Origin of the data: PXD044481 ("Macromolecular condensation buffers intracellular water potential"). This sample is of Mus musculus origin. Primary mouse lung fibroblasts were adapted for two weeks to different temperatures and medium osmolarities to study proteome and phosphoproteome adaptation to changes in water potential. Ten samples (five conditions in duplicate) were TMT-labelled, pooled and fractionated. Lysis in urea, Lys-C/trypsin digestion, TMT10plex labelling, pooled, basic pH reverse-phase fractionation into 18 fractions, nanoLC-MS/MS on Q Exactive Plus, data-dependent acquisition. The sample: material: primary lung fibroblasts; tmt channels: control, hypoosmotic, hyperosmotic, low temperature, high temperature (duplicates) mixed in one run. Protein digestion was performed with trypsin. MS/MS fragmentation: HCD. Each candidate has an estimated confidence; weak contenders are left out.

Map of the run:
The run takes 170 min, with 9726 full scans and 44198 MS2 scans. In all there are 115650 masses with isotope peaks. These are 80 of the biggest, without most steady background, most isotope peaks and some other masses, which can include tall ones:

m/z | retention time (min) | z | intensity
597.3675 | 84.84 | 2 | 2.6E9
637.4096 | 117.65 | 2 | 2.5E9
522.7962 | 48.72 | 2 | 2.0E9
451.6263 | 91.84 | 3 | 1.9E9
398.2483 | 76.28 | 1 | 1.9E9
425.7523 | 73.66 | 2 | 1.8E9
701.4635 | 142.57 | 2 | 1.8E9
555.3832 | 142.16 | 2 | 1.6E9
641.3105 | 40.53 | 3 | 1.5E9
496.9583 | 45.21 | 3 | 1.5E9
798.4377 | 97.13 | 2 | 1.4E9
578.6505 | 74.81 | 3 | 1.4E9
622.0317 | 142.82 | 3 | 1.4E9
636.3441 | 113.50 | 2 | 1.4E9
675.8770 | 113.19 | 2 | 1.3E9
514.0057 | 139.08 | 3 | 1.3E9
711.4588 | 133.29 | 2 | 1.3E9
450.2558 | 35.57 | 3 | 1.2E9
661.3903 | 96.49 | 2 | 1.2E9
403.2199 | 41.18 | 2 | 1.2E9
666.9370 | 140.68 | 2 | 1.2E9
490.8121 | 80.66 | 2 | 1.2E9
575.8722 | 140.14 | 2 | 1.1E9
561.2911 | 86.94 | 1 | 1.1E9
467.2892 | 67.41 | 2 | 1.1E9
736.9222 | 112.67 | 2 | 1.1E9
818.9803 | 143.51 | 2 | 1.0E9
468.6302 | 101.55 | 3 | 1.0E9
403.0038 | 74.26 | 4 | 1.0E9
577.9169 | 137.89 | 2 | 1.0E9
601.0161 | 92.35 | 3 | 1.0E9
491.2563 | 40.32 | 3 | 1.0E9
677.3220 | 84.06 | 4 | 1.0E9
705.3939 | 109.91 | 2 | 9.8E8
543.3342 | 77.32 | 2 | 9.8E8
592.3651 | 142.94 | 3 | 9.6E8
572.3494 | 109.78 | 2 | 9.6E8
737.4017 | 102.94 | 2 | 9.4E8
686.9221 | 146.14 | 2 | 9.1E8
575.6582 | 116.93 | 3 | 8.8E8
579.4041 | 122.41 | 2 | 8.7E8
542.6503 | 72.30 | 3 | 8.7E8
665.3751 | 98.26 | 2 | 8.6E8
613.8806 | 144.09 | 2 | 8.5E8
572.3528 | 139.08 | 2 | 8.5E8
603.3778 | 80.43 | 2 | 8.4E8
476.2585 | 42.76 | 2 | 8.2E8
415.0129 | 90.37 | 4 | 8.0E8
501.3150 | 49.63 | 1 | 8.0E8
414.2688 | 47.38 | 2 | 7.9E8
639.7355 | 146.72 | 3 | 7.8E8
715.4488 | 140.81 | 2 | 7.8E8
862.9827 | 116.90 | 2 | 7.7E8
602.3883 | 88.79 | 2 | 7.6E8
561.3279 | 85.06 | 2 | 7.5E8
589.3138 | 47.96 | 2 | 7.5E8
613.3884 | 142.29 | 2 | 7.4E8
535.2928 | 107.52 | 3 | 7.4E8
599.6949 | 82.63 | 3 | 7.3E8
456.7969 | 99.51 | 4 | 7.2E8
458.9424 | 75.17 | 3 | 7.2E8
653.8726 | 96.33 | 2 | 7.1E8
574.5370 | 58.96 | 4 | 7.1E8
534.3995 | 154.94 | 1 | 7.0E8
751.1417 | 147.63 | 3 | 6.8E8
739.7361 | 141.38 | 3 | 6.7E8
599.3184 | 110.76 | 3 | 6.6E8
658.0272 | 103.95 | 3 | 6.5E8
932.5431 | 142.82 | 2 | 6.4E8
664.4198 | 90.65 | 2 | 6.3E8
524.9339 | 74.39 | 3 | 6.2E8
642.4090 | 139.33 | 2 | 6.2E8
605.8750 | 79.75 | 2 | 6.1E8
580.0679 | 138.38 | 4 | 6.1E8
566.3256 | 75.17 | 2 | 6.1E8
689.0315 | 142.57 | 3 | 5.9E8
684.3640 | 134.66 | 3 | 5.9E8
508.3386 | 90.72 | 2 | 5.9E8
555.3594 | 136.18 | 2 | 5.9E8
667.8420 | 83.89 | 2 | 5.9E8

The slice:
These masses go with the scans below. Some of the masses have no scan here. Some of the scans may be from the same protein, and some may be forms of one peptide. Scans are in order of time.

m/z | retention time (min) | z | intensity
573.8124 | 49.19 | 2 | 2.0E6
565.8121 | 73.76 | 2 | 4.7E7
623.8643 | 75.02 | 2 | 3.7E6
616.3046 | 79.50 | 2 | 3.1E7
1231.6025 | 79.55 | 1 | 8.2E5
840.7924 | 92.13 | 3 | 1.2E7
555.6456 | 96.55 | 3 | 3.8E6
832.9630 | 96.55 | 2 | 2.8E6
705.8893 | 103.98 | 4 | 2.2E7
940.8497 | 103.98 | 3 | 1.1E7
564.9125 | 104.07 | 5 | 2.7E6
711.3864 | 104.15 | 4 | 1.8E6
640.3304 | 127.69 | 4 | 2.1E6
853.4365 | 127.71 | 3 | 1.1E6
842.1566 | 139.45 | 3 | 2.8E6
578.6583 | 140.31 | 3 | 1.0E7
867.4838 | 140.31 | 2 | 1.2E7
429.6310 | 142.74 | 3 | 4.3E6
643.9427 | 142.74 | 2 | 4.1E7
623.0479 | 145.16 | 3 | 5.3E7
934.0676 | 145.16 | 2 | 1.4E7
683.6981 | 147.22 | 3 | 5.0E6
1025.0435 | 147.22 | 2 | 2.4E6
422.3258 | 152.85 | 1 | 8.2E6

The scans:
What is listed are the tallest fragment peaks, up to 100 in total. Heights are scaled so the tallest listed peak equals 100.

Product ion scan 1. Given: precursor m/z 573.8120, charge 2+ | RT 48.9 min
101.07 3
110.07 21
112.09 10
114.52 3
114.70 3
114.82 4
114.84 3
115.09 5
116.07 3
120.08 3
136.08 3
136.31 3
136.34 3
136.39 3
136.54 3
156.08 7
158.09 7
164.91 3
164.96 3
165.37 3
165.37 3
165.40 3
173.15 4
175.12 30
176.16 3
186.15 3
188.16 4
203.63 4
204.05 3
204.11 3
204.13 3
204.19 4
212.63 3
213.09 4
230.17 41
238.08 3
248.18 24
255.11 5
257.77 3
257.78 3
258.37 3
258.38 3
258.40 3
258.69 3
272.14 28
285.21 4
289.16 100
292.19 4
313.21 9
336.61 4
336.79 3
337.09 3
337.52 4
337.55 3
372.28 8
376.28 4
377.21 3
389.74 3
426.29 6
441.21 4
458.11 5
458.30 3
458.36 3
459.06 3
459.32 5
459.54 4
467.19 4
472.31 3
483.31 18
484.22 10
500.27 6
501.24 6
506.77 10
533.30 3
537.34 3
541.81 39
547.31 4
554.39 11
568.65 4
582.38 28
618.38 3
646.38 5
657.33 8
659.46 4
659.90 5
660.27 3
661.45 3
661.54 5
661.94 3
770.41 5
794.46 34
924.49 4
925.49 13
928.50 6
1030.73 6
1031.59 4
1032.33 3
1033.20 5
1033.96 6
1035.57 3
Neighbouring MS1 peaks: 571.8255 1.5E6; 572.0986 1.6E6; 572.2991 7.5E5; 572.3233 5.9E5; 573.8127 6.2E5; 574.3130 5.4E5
Peaks accounted for: y1 at 175.12 | y2 at 289.16 | y4 at 501.24 | y6 at 657.33 | y7 at 770.41 | b1 at 377.21 | b3 at 547.31 | b4 at 646.38 | y1-NH3 at 158.09 | y2-NH3 at 272.14 | y4-NH3 at 484.22 | b2-CH4SO at 426.29 | b3-CH4SO at 483.31 | b4-CH4SO at 582.38 | b6-CH4SO at 794.46 | a4 at 618.38 | precursor-CH4SO++ at 541.81 | R-NH3 immonium at 112.09 | cleaved tag at 230.17
Leading candidate: [TMT6plex]-M[Oxidation]LGVPDNR (prob. 99%)

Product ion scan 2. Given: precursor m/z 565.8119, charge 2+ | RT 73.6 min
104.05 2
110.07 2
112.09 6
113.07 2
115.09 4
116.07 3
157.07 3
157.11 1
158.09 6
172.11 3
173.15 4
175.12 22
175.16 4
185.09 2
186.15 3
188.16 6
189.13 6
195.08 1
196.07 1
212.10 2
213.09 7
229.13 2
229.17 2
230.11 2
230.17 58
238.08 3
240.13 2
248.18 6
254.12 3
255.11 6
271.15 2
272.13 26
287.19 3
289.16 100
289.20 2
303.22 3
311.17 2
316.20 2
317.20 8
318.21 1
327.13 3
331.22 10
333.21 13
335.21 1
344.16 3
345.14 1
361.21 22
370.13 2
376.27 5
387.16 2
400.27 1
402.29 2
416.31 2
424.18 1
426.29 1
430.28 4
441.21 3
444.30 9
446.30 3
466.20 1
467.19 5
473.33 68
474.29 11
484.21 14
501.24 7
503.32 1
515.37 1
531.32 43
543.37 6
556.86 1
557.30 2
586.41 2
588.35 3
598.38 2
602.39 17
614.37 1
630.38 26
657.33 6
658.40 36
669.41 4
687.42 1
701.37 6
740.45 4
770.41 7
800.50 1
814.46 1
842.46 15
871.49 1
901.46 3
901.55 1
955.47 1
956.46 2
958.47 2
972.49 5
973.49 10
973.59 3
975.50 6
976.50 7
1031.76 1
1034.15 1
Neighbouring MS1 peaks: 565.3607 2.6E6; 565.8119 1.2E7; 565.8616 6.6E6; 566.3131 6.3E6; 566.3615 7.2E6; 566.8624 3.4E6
Compared with scan 1, the neutral mass is about 16.00 Da lighter. Recurring here: scan 1's y1, y2, y4, y6 and y7. Moved by the same mass: scan 1's b1 to 361.21, b3 to 531.32, b4 to 630.38.
Peaks accounted for: y1 at 175.12 | y2 at 289.16 | y4 at 501.24 | y6 at 657.33 | y7 at 770.41 | b1 at 361.21 | b2 at 474.29 | b3 at 531.32 | b4 at 630.38 | b6 at 842.46 | y1-H2O at 157.11 | y1-NH3 at 158.09 | y2-H2O at 271.15 | y2-NH3 at 272.13 | y3-NH3 at 387.16 | y4-NH3 at 484.21 | a1 at 333.21 | a2 at 446.30 | a3 at 503.32 | a4 at 602.39 | precursor-NH3++ at 557.30 | int. PD-CO at 185.09 | int. PD at 213.09 | int. PDN at 327.13 | M immonium at 104.05 | R-NH3 immonium at 112.09 | cleaved tag at 230.17
Leading candidate: [TMT6plex]-MLGVPDNR (prob. 99%)

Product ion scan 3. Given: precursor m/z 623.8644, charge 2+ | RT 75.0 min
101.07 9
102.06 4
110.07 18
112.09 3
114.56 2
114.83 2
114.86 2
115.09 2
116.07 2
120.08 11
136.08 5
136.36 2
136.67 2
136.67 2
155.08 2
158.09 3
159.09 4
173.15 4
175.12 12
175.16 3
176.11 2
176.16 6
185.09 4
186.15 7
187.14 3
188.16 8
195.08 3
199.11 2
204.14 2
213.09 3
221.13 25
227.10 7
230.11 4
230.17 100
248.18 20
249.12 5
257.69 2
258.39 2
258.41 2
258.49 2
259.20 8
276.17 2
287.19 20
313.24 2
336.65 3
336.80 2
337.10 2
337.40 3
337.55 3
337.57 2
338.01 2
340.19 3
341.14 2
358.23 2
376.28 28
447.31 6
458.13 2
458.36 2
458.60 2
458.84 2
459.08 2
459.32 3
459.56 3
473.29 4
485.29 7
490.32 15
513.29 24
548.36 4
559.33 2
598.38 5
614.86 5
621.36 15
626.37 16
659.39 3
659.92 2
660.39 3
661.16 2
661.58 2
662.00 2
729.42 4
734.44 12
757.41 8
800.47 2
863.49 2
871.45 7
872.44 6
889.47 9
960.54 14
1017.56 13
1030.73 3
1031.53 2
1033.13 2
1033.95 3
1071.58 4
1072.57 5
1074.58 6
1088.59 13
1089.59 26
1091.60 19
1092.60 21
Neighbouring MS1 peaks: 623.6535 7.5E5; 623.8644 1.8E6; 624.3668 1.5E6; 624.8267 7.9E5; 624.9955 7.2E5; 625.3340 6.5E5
Peaks accounted for: y1 at 376.28 | y2 at 490.32 | y3 at 621.36 | y4 at 734.44 | y5 at 863.49 | y6 at 960.54 | b1 at 287.19 | b3 at 513.29 | b4 at 626.37 | b5 at 757.41 | b6 at 871.45 | y2-NH3 at 473.29 | a1 at 259.20 | a3 at 485.29 | a4 at 598.38 | a5 at 729.42 | precursor-H2O++ at 614.86 | int. PEL at 340.19 | E immonium at 102.06 | cleaved tag at 230.17
Leading candidate: [TMT6plex]-GPELMNK[TMT6plex] (prob. 99%)

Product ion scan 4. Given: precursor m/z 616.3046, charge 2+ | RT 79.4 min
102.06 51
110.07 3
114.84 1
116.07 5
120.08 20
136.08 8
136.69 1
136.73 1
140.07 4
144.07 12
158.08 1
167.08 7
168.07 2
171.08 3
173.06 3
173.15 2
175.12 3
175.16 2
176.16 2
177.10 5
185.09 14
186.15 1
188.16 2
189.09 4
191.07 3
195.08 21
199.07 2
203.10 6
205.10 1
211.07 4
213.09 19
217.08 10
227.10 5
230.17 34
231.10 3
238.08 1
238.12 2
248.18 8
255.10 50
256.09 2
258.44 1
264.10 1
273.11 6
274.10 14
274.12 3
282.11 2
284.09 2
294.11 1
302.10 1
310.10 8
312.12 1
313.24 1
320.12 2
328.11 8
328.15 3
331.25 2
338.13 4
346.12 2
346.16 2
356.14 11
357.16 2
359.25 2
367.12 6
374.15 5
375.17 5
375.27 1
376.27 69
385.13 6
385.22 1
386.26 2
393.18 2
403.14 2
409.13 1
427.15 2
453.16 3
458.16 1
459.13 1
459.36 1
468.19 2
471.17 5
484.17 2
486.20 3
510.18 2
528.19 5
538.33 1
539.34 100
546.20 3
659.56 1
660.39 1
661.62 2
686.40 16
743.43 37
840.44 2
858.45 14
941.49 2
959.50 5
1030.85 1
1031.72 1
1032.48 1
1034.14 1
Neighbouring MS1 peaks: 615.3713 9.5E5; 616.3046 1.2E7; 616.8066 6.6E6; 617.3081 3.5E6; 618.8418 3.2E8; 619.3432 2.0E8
Peaks accounted for: y1 at 376.27 | y2 at 539.34 | y3 at 686.40 | y4 at 743.43 | y5 at 858.45 | y6 at 959.50 | b1 at 144.07 | b2 at 273.11 | b3 at 374.15 | b5 at 546.20 | y1-NH3 at 359.25 | y5-H2O at 840.44 | y6-H2O at 941.49 | b2-H2O at 255.10 | b3-H2O at 356.14 | b4-H2O at 471.17 | b5-H2O at 528.19 | a1 at 116.07 | a3 at 346.16 | int. DG at 173.06 | int. GF-CO at 177.10 | int. TD-CO at 189.09 | int. TD-H2O at 199.07 | int. ET-CO at 203.10 | int. GF at 205.10 | int. ET-H2O at 213.09 | int. TD at 217.08 | int. ET at 231.10 | int. TDG-H2O at 256.09 | int. TDG at 274.10 | int. DGF at 320.12 | int. ETD-H2O at 328.11 | int. ETD at 346.12 | int. ETDG at 403.14 | E immonium at 102.06 | F immonium at 120.08 | Y immonium at 136.08 | cleaved tag at 230.17
Leading candidate: [Acetyl]-TETDGFYK[TMT6plex] (prob. 99%)

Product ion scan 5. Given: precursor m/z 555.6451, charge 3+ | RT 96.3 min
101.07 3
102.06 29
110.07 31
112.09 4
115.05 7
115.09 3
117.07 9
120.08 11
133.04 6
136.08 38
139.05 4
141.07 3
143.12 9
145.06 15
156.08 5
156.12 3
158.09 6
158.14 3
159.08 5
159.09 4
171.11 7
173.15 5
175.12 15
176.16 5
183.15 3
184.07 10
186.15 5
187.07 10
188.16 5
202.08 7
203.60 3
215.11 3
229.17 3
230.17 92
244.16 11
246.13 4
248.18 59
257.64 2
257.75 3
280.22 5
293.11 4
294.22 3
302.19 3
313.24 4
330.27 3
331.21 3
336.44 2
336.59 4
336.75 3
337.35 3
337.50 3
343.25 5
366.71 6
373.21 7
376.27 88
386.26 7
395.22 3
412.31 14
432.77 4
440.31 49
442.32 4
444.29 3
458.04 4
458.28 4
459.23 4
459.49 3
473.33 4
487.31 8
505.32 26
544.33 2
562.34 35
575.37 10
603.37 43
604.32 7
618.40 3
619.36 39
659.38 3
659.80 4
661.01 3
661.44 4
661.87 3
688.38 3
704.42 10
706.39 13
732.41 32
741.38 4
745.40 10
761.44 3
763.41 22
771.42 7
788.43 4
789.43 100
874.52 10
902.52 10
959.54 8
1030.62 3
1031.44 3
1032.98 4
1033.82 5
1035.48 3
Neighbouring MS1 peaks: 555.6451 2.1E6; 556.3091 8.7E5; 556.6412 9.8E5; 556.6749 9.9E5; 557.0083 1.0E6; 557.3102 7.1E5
Peaks accounted for: y1 at 376.27 | y2 at 505.32 | y3 at 562.34 | y4 at 619.36 | y5 at 706.39 | y6 at 763.41 | b2 at 440.31 | b3 at 603.37 | b4 at 732.41 | b5 at 789.43 | b6 at 902.52 | b7 at 959.54 | y2-H2O at 487.31 | y2-H2O++ at 244.16 | y3-H2O at 544.33 | y5-H2O at 688.38 | y6-H2O at 745.40 | y6-H2O++ at 373.21 | b5-H2O at 771.42 | a2 at 412.31 | a3 at 575.37 | a4 at 704.42 | a5 at 761.44 | a6 at 874.52 | int. GG at 115.05 | int. GS-CO at 117.07 | int. GL-CO at 143.12 | int. GS at 145.06 | int. EG-CO at 159.08 | int. GL at 171.11 | int. GSG-H2O at 184.07 | int. EG at 187.07 | int. GSG at 202.08 | int. YE at 293.11 | E immonium at 102.06 | Y immonium at 136.08 | cleaved tag at 230.17
Leading candidate: [TMT6plex]-PLYEGLGSGGEK[TMT6plex] (prob. 99%)

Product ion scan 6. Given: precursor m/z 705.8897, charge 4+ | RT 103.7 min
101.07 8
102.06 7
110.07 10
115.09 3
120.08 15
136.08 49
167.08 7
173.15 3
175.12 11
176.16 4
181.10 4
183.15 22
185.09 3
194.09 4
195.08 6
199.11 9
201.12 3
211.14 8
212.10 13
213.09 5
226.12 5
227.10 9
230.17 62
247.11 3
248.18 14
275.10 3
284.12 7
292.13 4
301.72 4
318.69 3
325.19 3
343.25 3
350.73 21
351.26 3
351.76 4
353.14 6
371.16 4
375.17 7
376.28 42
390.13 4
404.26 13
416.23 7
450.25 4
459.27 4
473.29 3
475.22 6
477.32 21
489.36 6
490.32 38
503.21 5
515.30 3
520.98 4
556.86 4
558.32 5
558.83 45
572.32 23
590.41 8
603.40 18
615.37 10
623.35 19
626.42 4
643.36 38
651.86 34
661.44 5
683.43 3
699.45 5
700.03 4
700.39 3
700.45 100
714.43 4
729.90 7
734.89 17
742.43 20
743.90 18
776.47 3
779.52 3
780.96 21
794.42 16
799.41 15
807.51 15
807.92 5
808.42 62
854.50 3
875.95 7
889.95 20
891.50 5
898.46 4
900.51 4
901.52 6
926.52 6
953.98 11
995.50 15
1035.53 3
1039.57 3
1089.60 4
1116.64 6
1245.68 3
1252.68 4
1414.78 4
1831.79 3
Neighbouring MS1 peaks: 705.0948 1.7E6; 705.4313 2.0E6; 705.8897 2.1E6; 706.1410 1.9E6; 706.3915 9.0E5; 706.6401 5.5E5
Peaks accounted for: y1 at 376.28 | y2 at 490.32 | y3 at 603.40 | y4 at 700.45 | y4++ at 350.73 | b2 at 450.25 | b3 at 807.51 | b3++ at 404.26 | b6 at 1116.64 | b6++ at 558.83 | b7 at 1245.68 | b7++ at 623.35 | b8++ at 651.86 | b10++ at 743.90 | b11++ at 808.42 | b12++ at 889.95 | b13++ at 953.98 | y2-NH3 at 473.29 | y4-NH3 at 683.43 | b10-H2O++ at 734.89 | b11-H2O++ at 799.41 | b14-H2O++ at 995.50 | a3 at 779.52 | int. PS-H2O at 167.08 | int. IP-CO at 183.15 | int. PS at 185.09 | int. IP at 211.14 | int. PD at 213.09 | int. EGP at 284.12 | int. YQ at 292.13 | int. PLN at 325.19 | int. EGPS at 371.16 | Q immonium at 101.07 | E immonium at 102.06 | Y immonium at 136.08 | cleaved tag at 230.17
Leading candidate: [TMT6plex]-GYK[TMT6plex]PPDEGPSEYQTIPLNK[TMT6plex] (prob. 99%)

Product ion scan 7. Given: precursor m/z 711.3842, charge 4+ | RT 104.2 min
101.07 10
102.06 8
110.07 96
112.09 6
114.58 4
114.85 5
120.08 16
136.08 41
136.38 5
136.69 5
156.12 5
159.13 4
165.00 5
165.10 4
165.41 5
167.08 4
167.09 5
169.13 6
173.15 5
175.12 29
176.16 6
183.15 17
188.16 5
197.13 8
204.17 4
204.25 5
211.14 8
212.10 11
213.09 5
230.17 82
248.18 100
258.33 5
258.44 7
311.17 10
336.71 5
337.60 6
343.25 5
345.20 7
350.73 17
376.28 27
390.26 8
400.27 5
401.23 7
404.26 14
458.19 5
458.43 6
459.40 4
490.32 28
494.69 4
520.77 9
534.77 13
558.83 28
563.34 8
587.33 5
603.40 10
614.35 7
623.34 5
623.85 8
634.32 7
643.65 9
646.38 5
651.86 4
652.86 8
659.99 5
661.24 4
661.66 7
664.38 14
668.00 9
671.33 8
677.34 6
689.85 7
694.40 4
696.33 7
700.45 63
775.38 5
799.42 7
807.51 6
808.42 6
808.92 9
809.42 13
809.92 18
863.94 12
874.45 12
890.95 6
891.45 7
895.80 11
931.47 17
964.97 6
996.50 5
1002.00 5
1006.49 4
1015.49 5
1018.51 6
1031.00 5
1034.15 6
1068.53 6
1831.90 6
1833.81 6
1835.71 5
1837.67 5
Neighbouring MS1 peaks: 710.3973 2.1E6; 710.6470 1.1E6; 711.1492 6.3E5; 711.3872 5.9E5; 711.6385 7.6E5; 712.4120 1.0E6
Relative to scan 6, the neutral mass is about 21.98 Da heavier. The peaks in common include that scan's b6++, b7++, b8++, y1, y2, y3, y4 and y4++. Shifted by that mass, divided by the ion's charge: that scan's b13++ to 964.97.
Peaks accounted for: y1 at 376.28 | y2 at 490.32 | y3 at 603.40 | y4 at 700.45 | y4++ at 350.73 | y12++ at 799.42 | y13++ at 863.94 | y16++ at 1018.51 | b3 at 807.51 | b3++ at 404.26 | b6++ at 558.83 | b7++ at 623.34 | b8++ at 651.86 | b13++ at 964.97 | b14++ at 1015.49 | b7-H2O++ at 614.35 | b14-H2O++ at 1006.49 | Q immonium at 101.07 | E immonium at 102.06 | Y immonium at 136.08 | cleaved tag at 230.17
Leading candidate: [TMT6plex]-GYK[TMT6plex]PPDEGPSEYQTIPLNK[TMT6plex] with a sodium ion in place of a proton (+21.982 Da); the site is not settled (prob. 90%)

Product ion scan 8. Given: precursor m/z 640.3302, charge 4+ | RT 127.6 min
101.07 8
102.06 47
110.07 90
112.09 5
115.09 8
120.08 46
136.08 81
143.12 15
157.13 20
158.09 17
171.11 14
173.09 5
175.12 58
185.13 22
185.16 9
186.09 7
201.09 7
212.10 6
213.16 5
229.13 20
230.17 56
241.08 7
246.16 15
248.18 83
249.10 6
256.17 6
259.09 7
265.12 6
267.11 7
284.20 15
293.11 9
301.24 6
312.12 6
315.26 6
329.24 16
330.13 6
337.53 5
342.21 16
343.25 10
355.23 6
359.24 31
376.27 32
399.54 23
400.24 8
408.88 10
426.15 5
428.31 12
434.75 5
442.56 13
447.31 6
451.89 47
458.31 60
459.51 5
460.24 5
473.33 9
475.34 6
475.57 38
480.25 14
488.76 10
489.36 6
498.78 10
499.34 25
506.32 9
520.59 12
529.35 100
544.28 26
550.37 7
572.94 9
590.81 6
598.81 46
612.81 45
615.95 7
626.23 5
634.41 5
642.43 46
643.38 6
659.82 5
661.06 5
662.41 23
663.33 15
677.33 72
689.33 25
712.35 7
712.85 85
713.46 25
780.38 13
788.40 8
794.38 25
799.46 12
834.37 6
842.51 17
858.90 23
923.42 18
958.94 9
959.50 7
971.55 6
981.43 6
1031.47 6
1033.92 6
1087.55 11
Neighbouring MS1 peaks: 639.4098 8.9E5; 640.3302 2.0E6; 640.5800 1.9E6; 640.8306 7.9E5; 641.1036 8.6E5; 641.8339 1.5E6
Peaks accounted for: y1 at 175.12 | y2 at 246.16 | y3 at 359.24 | y4 at 458.31 | y5 at 529.35 | y6 at 642.43 | y7 at 713.46 | y8 at 842.51 | y9 at 971.55 | b1 at 329.24 | b2 at 428.31 | b3 at 499.34 | b4 at 662.41 | b5 at 799.46 | b5++ at 400.24 | b6++ at 480.25 | b7 at 1087.55 | b7++ at 544.28 | b8++ at 612.81 | b8+++ at 408.88 | b9++ at 677.33 | b9+++ at 451.89 | b10++ at 712.85 | b10+++ at 475.57 | b11++ at 794.38 | b12++ at 858.90 | b12+++ at 572.94 | b13++ at 923.42 | b13+++ at 615.95 | b14++ at 958.94 | y1-NH3 at 158.09 | y2-NH3 at 229.13 | y3-NH3 at 342.21 | a1 at 301.24 | a4 at 634.41 | int. VA-CO at 143.12 | int. AL-CO at 157.13 | int. VA at 171.11 | int. EA-CO at 173.09 | int. AL at 185.13 | int. VL-CO at 185.16 | int. EA at 201.09 | int. VL at 213.16 | int. EE-H2O at 241.08 | int. HE-H2O at 249.10 | int. ALA at 256.17 | int. EE at 259.09 | int. YE-CO at 265.12 | int. HE at 267.11 | int. LAV at 284.20 | int. YE at 293.11 | int. EEA-H2O at 312.12 | int. EEA at 330.13 | int. ALAV at 355.23 | int. HC[Carbamidomethyl]Q at 426.15 | Q immonium at 101.07 | E immonium at 102.06 | H immonium at 110.07 | R-NH3 immonium at 112.09 | Y immonium at 136.08 | cleaved tag at 230.17
Leading candidate: [TMT6plex]-VVAYHC[Carbamidomethyl]QHEAYEEALAVLAR (prob. 99%)

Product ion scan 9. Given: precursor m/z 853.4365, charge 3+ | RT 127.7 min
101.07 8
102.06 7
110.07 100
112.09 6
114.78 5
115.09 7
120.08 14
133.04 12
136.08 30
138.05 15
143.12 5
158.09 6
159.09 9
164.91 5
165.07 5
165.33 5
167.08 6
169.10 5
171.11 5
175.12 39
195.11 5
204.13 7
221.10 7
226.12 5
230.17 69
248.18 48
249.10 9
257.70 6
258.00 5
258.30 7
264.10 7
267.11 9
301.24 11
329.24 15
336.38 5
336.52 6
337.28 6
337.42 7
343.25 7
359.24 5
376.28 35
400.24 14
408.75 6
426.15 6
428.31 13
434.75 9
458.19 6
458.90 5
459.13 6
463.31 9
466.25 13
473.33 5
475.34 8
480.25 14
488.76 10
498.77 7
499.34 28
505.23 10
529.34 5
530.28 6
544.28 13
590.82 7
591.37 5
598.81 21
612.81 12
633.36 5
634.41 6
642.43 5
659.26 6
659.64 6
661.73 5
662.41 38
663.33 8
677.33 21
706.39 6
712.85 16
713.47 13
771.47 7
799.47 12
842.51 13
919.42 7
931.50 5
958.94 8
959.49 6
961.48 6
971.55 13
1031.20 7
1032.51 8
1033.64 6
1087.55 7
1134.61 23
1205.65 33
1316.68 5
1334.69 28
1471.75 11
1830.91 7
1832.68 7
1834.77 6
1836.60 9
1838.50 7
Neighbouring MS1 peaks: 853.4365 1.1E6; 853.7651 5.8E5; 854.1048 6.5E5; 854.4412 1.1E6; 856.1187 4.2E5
The same neutral mass as scan 8, at another charge and at about the same time. Shared peaks include scan 8's b14++, y1, y3, y5, y6, y7, y8 and y9.
Peaks accounted for: y1 at 175.12 | y3 at 359.24 | y5 at 529.34 | y6 at 642.43 | y7 at 713.47 | y8 at 842.51 | y9 at 971.55 | y10 at 1134.61 | y11 at 1205.65 | y12 at 1334.69 | y13 at 1471.75 | b1 at 329.24 | b2 at 428.31 | b3 at 499.34 | b4 at 662.41 | b5 at 799.47 | b5++ at 400.24 | b6 at 959.49 | b6++ at 480.25 | b7 at 1087.55 | b7++ at 544.28 | b8++ at 612.81 | b9++ at 677.33 | b10++ at 712.85 | b14++ at 958.94 | y1-NH3 at 158.09 | y12-H2O at 1316.68 | a1 at 301.24 | a4 at 634.41 | a5 at 771.47 | a6 at 931.50 | int. VA-CO at 143.12 | int. VA at 171.11 | int. HE-H2O at 249.10 | int. HE at 267.11 | int. HC[Carbamidomethyl]Q at 426.15 | Q immonium at 101.07 | E immonium at 102.06 | H immonium at 110.07 | R-NH3 immonium at 112.09 | C(cam) immonium at 133.04 | Y immonium at 136.08 | cleaved tag at 230.17
Leading candidate: [TMT6plex]-VVAYHC[Carbamidomethyl]QHEAYEEALAVLAR (prob. 99%)

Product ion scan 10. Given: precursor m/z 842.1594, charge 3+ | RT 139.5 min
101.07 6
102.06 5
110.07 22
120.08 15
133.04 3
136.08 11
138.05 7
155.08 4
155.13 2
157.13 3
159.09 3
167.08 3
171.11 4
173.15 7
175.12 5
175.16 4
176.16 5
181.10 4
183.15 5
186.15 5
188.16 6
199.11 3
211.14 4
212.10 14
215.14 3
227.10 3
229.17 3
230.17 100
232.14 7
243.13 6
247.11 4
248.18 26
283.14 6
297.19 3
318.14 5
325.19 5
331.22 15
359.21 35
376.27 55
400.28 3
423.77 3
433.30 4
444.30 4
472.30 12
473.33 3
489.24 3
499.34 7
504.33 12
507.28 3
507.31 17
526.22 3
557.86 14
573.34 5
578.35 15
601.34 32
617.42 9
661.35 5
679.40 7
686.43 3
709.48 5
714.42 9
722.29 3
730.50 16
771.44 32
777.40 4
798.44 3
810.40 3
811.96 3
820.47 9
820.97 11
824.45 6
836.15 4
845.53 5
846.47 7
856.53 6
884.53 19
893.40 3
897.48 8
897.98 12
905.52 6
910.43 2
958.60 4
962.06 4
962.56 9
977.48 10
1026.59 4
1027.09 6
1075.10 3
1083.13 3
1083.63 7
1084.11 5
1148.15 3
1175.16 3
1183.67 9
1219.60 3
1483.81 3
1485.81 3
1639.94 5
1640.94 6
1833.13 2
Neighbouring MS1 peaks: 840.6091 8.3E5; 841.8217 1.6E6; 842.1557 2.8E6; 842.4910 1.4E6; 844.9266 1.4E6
Peaks accounted for: y1 at 376.27 | y2 at 504.33 | y3 at 617.42 | y4 at 730.50 | y5 at 845.53 | y6 at 958.60 | y7++ at 557.86 | y9++ at 679.40 | y12 at 1639.94 | y12++ at 820.47 | y14++ at 905.52 | y15++ at 962.06 | y16++ at 1026.59 | y17++ at 1083.13 | b1 at 359.21 | b2 at 472.30 | b3 at 601.34 | b4 at 714.42 | b5 at 771.44 | b6 at 884.53 | b14++ at 897.48 | y12-NH3++ at 811.96 | a1 at 331.22 | a2 at 444.30 | a3 at 573.34 | a4 at 686.43 | a6 at 856.53 | precursor-NH3+++ at 836.15 | int. PNA at 283.14 | int. IPN at 325.19 | int. PNAQD at 526.22 | Q immonium at 101.07 | E immonium at 102.06 | cleaved tag at 230.17 | y12++ M+1 at 820.97 | b14++ M+1 at 897.98 | y15++ M+1 at 962.56 | y16++ M+1 at 1027.09 | y17++ M+1 at 1083.63 | y12 M+1 at 1640.94
Leading candidate: [TMT6plex]-EIEIGIPNAQDRLDILQK[TMT6plex] as its M+1 isotope (prob. 99%)

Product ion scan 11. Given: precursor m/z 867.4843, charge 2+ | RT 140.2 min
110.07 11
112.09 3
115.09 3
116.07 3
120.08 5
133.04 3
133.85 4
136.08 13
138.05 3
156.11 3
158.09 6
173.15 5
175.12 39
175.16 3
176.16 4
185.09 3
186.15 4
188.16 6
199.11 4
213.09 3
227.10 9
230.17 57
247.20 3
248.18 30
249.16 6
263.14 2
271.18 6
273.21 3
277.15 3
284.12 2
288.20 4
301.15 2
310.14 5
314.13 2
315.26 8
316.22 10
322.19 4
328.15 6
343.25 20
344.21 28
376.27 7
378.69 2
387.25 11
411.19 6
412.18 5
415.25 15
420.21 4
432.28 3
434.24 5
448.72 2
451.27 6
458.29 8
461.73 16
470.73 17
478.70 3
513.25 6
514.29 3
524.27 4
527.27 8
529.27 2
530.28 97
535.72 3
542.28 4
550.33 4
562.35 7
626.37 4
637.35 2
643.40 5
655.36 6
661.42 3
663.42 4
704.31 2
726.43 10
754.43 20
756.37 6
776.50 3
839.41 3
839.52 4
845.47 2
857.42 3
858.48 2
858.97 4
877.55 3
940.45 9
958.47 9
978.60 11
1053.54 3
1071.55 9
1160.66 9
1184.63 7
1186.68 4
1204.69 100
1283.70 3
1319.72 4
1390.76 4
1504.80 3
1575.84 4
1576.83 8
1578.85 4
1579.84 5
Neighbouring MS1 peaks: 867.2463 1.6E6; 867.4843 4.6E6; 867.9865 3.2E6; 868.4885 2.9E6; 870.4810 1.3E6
Peaks accounted for: y1 at 175.12 | y2 at 288.20 | y3 at 451.27 | y4 at 550.33 | y5 at 663.42 | y6 at 776.50 | y7 at 877.55 | y8 at 978.60 | y10 at 1204.69 | y11 at 1319.72 | y12 at 1390.76 | b1 at 344.21 | b2 at 415.25 | b3 at 530.28 | b5 at 756.37 | b6 at 857.42 | b7 at 958.47 | b8 at 1071.55 | b9 at 1184.63 | b10 at 1283.70 | y1-NH3 at 158.09 | y2-NH3 at 271.18 | y3-NH3 at 434.24 | y10-H2O at 1186.68 | b3-NH3 at 513.25 | b6-H2O at 839.41 | b7-H2O at 940.45 | b8-H2O at 1053.54 | a1 at 316.22 | a2 at 387.25 | precursor-H2O++ at 858.48 | precursor-NH3++ at 858.97 | int. DP-CO at 185.09 | int. PE-CO at 199.11 | int. DP at 213.09 | int. PE at 227.10 | int. YL-CO at 249.16 | int. VY at 263.14 | int. YL at 277.15 | int. ADP at 284.12 | int. PET-H2O at 310.14 | int. PET at 328.15 | int. PETTL at 542.28 | int. PETTLL at 655.36 | R-NH3 immonium at 112.09 | Y immonium at 136.08 | cleaved tag at 230.17
Leading candidate: [TMT6plex]-NADPETTLLVYLR (prob. 99%)

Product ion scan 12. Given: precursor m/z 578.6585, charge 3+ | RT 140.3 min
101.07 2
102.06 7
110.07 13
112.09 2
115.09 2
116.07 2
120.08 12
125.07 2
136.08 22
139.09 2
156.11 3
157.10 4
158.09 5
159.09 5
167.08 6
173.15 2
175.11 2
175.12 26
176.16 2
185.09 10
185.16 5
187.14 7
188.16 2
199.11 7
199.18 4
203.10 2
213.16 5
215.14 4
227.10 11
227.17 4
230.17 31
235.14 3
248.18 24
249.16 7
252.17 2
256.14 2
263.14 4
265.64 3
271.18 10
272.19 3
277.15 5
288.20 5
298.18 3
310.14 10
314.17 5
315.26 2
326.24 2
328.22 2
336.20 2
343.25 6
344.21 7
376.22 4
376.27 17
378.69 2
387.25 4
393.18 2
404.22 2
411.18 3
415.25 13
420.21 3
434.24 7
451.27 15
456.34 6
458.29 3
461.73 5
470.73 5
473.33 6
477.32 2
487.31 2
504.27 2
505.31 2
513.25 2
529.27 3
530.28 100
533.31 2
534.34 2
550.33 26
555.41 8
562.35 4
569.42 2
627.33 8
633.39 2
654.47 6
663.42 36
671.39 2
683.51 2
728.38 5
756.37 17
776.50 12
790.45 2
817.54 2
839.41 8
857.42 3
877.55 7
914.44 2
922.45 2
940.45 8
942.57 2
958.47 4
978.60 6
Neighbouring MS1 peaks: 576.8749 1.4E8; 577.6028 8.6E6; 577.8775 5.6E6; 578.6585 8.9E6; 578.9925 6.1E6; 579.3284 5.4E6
The same neutral mass as scan 11, at another charge and at about the same time. The peaks in common include scan 11's y1, y2, y3, y4, y5, y6, y7 and y8.
Peaks accounted for: y1 at 175.12 | y2 at 288.20 | y3 at 451.27 | y4 at 550.33 | y5 at 663.42 | y6 at 776.50 | y7 at 877.55 | y8 at 978.60 | b1 at 344.21 | b2 at 415.25 | b3 at 530.28 | b4 at 627.33 | b5 at 756.37 | b6 at 857.42 | b7 at 958.47 | y1-NH3 at 158.09 | y2-NH3 at 271.18 | y3-NH3 at 434.24 | y4-NH3 at 533.31 | b3-NH3 at 513.25 | b6-H2O at 839.41 | b7-H2O at 940.45 | a2 at 387.25 | a5 at 728.38 | int. TT-CO at 175.11 | int. TT-H2O at 185.09 | int. LV-CO at 185.16 | int. TL-CO at 187.14 | int. PE-CO at 199.11 | int. LL-CO at 199.18 | int. TT at 203.10 | int. LV at 213.16 | int. TL at 215.14 | int. PE at 227.10 | int. LL at 227.17 | int. VY-CO at 235.14 | int. YL-CO at 249.16 | int. VY at 263.14 | int. YL at 277.15 | int. LLV at 326.24 | int. TLL at 328.22 | int. LVY at 376.22 | E immonium at 102.06 | R-NH3 immonium at 112.09 | Y immonium at 136.08 | cleaved tag at 230.17
Leading candidate: [TMT6plex]-NADPETTLLVYLR (prob. 99%)

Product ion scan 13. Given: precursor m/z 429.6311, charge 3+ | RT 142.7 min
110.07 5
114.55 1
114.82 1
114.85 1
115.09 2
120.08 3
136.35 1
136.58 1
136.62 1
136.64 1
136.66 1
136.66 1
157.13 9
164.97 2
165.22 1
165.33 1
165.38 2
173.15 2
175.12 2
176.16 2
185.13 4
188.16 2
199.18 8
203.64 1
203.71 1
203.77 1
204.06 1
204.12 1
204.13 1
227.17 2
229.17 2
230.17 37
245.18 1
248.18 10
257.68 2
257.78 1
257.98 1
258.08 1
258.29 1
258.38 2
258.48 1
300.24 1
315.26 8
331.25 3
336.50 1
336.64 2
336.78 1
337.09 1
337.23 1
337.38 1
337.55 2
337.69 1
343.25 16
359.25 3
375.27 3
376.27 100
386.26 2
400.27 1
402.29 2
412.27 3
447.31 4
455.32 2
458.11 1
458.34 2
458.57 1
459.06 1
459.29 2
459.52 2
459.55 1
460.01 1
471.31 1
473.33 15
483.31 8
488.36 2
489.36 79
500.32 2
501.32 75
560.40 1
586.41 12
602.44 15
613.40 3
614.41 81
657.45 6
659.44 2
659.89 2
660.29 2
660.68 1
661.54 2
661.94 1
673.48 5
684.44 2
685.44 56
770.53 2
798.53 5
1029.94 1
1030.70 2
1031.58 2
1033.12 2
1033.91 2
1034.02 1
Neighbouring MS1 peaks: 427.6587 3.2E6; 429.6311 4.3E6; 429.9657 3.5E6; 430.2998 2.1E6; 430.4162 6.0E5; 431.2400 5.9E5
Peaks accounted for: y1 at 376.27 | y2 at 489.36 | y2++ at 245.18 | y3 at 602.44 | y4 at 673.48 | b1 at 343.25 | b3 at 501.32 | b4 at 614.41 | b5 at 685.44 | b6 at 798.53 | y1-NH3 at 359.25 | b2-H2O at 412.27 | b3-H2O at 483.31 | a1 at 315.26 | a2 at 402.29 | a3 at 473.33 | a4 at 586.41 | a5 at 657.45 | a6 at 770.53 | int. AL-CO at 157.13 | int. AL at 185.13 | int. LL-CO at 199.18 | int. LL at 227.17 | cleaved tag at 230.17
Leading candidate: [TMT6plex]-ISALALLK[TMT6plex] (prob. 90%)

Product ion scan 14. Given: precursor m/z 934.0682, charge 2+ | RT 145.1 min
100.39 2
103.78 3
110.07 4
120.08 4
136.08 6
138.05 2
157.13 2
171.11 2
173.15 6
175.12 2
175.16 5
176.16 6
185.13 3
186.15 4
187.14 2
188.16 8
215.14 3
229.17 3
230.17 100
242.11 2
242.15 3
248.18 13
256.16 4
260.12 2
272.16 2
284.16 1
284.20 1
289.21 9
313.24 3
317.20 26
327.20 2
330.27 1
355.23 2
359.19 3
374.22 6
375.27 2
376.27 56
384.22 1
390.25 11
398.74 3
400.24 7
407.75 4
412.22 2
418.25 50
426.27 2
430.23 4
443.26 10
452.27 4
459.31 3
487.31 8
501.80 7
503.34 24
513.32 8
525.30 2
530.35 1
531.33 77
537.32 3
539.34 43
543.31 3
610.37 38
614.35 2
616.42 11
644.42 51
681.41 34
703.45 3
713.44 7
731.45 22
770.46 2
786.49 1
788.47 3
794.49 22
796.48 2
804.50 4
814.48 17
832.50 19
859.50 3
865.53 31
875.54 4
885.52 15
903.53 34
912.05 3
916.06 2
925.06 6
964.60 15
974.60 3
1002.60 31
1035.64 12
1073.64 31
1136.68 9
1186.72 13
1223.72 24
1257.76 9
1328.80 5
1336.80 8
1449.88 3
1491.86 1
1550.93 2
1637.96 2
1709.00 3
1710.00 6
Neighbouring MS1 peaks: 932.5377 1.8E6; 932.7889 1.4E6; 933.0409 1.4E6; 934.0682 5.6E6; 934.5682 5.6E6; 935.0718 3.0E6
Peaks accounted for: y1 at 376.27 | y2 at 539.34 | y3 at 610.37 | y4 at 681.41 | y5 at 794.49 | y6 at 865.53 | y7 at 964.60 | y8 at 1035.64 | y9 at 1136.68 | y10 at 1223.72 | y11 at 1336.80 | y12 at 1449.88 | y13 at 1550.93 | b1 at 317.20 | b2 at 418.25 | b3 at 531.33 | b4 at 644.42 | b5 at 731.45 | b6 at 832.50 | b7 at 903.53 | b8 at 1002.60 | b9 at 1073.64 | b10 at 1186.72 | b11 at 1257.76 | b12 at 1328.80 | b13 at 1491.86 | b2-H2O at 400.24 | b3-H2O at 513.32 | b5-H2O at 713.44 | b6-H2O at 814.48 | b7-H2O at 885.52 | a1 at 289.21 | a2 at 390.25 | a3 at 503.34 | a4 at 616.42 | a5 at 703.45 | a6 at 804.50 | a7 at 875.54 | a8 at 974.60 | precursor-H2O++ at 925.06 | int. AL-CO at 157.13 | int. AV at 171.11 | int. AL at 185.13 | int. TL-CO at 187.14 | int. TL at 215.14 | int. STA-H2O at 242.11 | int. AVA at 242.15 | int. ALA at 256.16 | int. STA at 260.12 | int. TAV at 272.16 | int. VAL at 284.20 | int. ALAA at 327.20 | int. AVAL at 355.23 | int. STAV at 359.19 | Y immonium at 136.08 | cleaved tag at 230.17
Leading candidate: [TMT6plex]-STLISTAVALAAYK[TMT6plex] (prob. 99%)

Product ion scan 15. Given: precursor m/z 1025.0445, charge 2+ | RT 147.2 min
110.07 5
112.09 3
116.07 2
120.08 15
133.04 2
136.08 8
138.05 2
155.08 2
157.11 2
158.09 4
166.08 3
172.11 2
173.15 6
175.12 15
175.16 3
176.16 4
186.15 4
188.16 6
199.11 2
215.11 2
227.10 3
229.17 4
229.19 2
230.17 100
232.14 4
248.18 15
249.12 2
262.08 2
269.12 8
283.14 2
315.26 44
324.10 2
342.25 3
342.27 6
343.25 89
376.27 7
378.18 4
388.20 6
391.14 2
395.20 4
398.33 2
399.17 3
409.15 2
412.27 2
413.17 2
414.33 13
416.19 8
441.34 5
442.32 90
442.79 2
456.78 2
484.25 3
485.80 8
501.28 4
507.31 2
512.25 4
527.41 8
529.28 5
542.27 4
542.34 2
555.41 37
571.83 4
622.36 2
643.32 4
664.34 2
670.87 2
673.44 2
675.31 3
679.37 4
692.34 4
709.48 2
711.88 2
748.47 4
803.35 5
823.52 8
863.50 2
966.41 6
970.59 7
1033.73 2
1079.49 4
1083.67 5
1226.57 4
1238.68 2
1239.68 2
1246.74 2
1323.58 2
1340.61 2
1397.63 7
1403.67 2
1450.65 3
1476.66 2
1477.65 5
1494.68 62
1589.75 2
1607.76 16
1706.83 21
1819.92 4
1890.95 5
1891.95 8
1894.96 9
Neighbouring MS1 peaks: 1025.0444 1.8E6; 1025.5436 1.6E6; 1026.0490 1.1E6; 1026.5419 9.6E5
Peaks accounted for: y1 at 175.12 | y2 at 232.14 | y3 at 395.20 | y4 at 542.27 | y5 at 643.32 | y6 at 803.35 | y7 at 966.41 | y8 at 1079.49 | y9 at 1226.57 | y10 at 1340.61 | y11 at 1397.63 | y12 at 1494.68 | y13 at 1607.76 | y14 at 1706.83 | b1 at 343.25 | b2 at 442.32 | b3 at 555.41 | b5 at 709.48 | b6 at 823.52 | b7 at 970.59 | b8 at 1083.67 | b9 at 1246.74 | y1-H2O at 157.11 | y1-NH3 at 158.09 | y2-NH3 at 215.11 | y3-NH3 at 378.18 | y10-NH3 at 1323.58 | y12-H2O at 1476.66 | y12-NH3 at 1477.65 | y13-H2O at 1589.75 | a1 at 315.26 | a2 at 414.33 | a3 at 527.41 | int. PG at 155.08 | int. TF at 249.12 | int. C[Carbamidomethyl]T at 262.08 | int. PGN at 269.12 | int. YC[Carbamidomethyl] at 324.10 | int. C[Carbamidomethyl]TF-H2O at 391.14 | int. C[Carbamidomethyl]TF at 409.15 | int. PGNF at 416.19 | int. PGNFL at 529.28 | int. PGNFLY at 692.34 | R-NH3 immonium at 112.09 | F immonium at 120.08 | C(cam) immonium at 133.04 | Y immonium at 136.08 | cleaved tag at 230.17
Leading candidate: [TMT6plex]-IVLPGNFLYC[Carbamidomethyl]TFYGR (prob. 99%)

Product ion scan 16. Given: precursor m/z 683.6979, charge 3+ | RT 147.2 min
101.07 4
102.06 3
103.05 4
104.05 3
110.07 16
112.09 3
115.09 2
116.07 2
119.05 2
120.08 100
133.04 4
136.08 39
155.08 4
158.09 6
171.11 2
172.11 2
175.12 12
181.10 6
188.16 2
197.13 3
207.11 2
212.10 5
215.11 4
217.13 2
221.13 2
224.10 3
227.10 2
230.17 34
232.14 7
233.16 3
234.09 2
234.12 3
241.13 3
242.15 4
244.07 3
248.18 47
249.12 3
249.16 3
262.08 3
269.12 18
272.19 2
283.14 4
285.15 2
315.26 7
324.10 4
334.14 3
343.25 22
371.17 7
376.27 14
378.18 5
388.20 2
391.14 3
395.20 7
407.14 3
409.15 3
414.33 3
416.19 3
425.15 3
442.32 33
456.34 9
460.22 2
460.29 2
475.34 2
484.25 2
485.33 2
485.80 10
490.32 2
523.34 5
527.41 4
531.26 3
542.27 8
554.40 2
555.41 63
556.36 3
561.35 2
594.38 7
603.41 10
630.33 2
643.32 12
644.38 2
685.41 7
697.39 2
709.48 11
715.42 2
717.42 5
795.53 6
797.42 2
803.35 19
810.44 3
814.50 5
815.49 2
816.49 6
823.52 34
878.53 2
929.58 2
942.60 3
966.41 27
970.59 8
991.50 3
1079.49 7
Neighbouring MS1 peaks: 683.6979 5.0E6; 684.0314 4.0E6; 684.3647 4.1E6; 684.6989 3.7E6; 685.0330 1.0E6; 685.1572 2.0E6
Same neutral mass as scan 15, at another charge and at about the same time. The peaks in common include scan 15's y1, y2, y3, y4, y5, y6, y7 and y8.
Peaks accounted for: y1 at 175.12 | y2 at 232.14 | y3 at 395.20 | y4 at 542.27 | y5 at 643.32 | y6 at 803.35 | y7 at 966.41 | y8 at 1079.49 | b1 at 343.25 | b2 at 442.32 | b3 at 555.41 | b5 at 709.48 | b6 at 823.52 | b7 at 970.59 | y1-NH3 at 158.09 | y2-NH3 at 215.11 | y3-NH3 at 378.18 | a1 at 315.26 | a2 at 414.33 | a3 at 527.41 | a6 at 795.53 | a7 at 942.60 | int. PG at 155.08 | int. TF-CO at 221.13 | int. C[Carbamidomethyl]T-CO at 234.09 | int. C[Carbamidomethyl]T-H2O at 244.07 | int. TF at 249.12 | int. C[Carbamidomethyl]T at 262.08 | int. PGN at 269.12 | int. YC[Carbamidomethyl] at 324.10 | int. C[Carbamidomethyl]TF-H2O at 391.14 | int. YC[Carbamidomethyl]T-H2O at 407.14 | int. C[Carbamidomethyl]TF at 409.15 | int. PGNF at 416.19 | int. YC[Carbamidomethyl]T at 425.15 | R-NH3 immonium at 112.09 | F immonium at 120.08 | C(cam) immonium at 133.04 | Y immonium at 136.08 | cleaved tag at 230.17
Leading candidate: [TMT6plex]-IVLPGNFLYC[Carbamidomethyl]TFYGR (prob. 99%)

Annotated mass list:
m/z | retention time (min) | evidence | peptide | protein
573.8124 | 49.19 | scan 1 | [TMT6plex]-M[Oxidation]LGVPDNR | Xdh
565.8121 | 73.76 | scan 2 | [TMT6plex]-MLGVPDNR | Xdh
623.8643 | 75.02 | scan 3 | [TMT6plex]-GPELMNK[TMT6plex] | Afg2a
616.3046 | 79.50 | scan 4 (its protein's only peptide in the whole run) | [Acetyl]-TETDGFYK[TMT6plex] | Casp6 (rests on one peptide)
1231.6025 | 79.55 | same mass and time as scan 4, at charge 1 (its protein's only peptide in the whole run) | [Acetyl]-TETDGFYK[TMT6plex] | Casp6 (rests on one peptide)
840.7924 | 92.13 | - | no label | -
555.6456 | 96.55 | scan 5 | [TMT6plex]-PLYEGLGSGGEK[TMT6plex] | Actr10
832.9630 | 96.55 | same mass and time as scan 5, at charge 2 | [TMT6plex]-PLYEGLGSGGEK[TMT6plex] | Actr10
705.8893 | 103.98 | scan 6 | [TMT6plex]-GYK[TMT6plex]PPDEGPSEYQTIPLNK[TMT6plex] | Cops5
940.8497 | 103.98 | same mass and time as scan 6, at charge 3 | [TMT6plex]-GYK[TMT6plex]PPDEGPSEYQTIPLNK[TMT6plex] | Cops5
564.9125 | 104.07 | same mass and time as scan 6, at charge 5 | [TMT6plex]-GYK[TMT6plex]PPDEGPSEYQTIPLNK[TMT6plex] | Cops5
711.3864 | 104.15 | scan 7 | [TMT6plex]-GYK[TMT6plex]PPDEGPSEYQTIPLNK[TMT6plex], carrying a sodium ion in place of a proton (+21.982 Da) at an undetermined site | Cops5
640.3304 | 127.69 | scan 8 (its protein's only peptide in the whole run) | [TMT6plex]-VVAYHC[Carbamidomethyl]QHEAYEEALAVLAR | Vps18 (rests on one peptide)
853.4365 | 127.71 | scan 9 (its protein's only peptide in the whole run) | [TMT6plex]-VVAYHC[Carbamidomethyl]QHEAYEEALAVLAR | Vps18 (rests on one peptide)
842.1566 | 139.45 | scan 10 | [TMT6plex]-EIEIGIPNAQDRLDILQK[TMT6plex] as its M+1 isotope | Afg2a
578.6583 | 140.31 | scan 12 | [TMT6plex]-NADPETTLLVYLR | Xdh
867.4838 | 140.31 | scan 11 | [TMT6plex]-NADPETTLLVYLR | Xdh
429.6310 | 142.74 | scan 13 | [TMT6plex]-ISALALLK[TMT6plex] | Cops5
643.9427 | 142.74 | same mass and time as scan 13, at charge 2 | [TMT6plex]-ISALALLK[TMT6plex] | Cops5
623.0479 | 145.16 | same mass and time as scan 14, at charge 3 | [TMT6plex]-STLISTAVALAAYK[TMT6plex] | Xdh
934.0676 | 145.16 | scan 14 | [TMT6plex]-STLISTAVALAAYK[TMT6plex] | Xdh
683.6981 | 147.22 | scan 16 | [TMT6plex]-IVLPGNFLYC[Carbamidomethyl]TFYGR | Afg2a
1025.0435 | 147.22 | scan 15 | [TMT6plex]-IVLPGNFLYC[Carbamidomethyl]TFYGR | Afg2a
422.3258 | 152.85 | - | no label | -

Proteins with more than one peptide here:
- Scans 1, 2, 11, 12 and 14: 3 peptides of Xanthine dehydrogenase/oxidase (Xdh, Q00519). These scans cover residues 22-34, 782-789 and 808-821 of its 1335 residues.
- Scans 3, 10, 15 and 16: 3 peptides of ATPase family gene 2 protein homolog A (Afg2a, Q3UMC0). These scans cover residues 171-185, 518-535 and 694-700 of its 893 residues.
- Scans 6, 7 and 13: 2 peptides of COP9 signalosome complex subunit 5 (Cops5, O35864). These scans cover residues 57-64 and 192-210 of its 334 residues.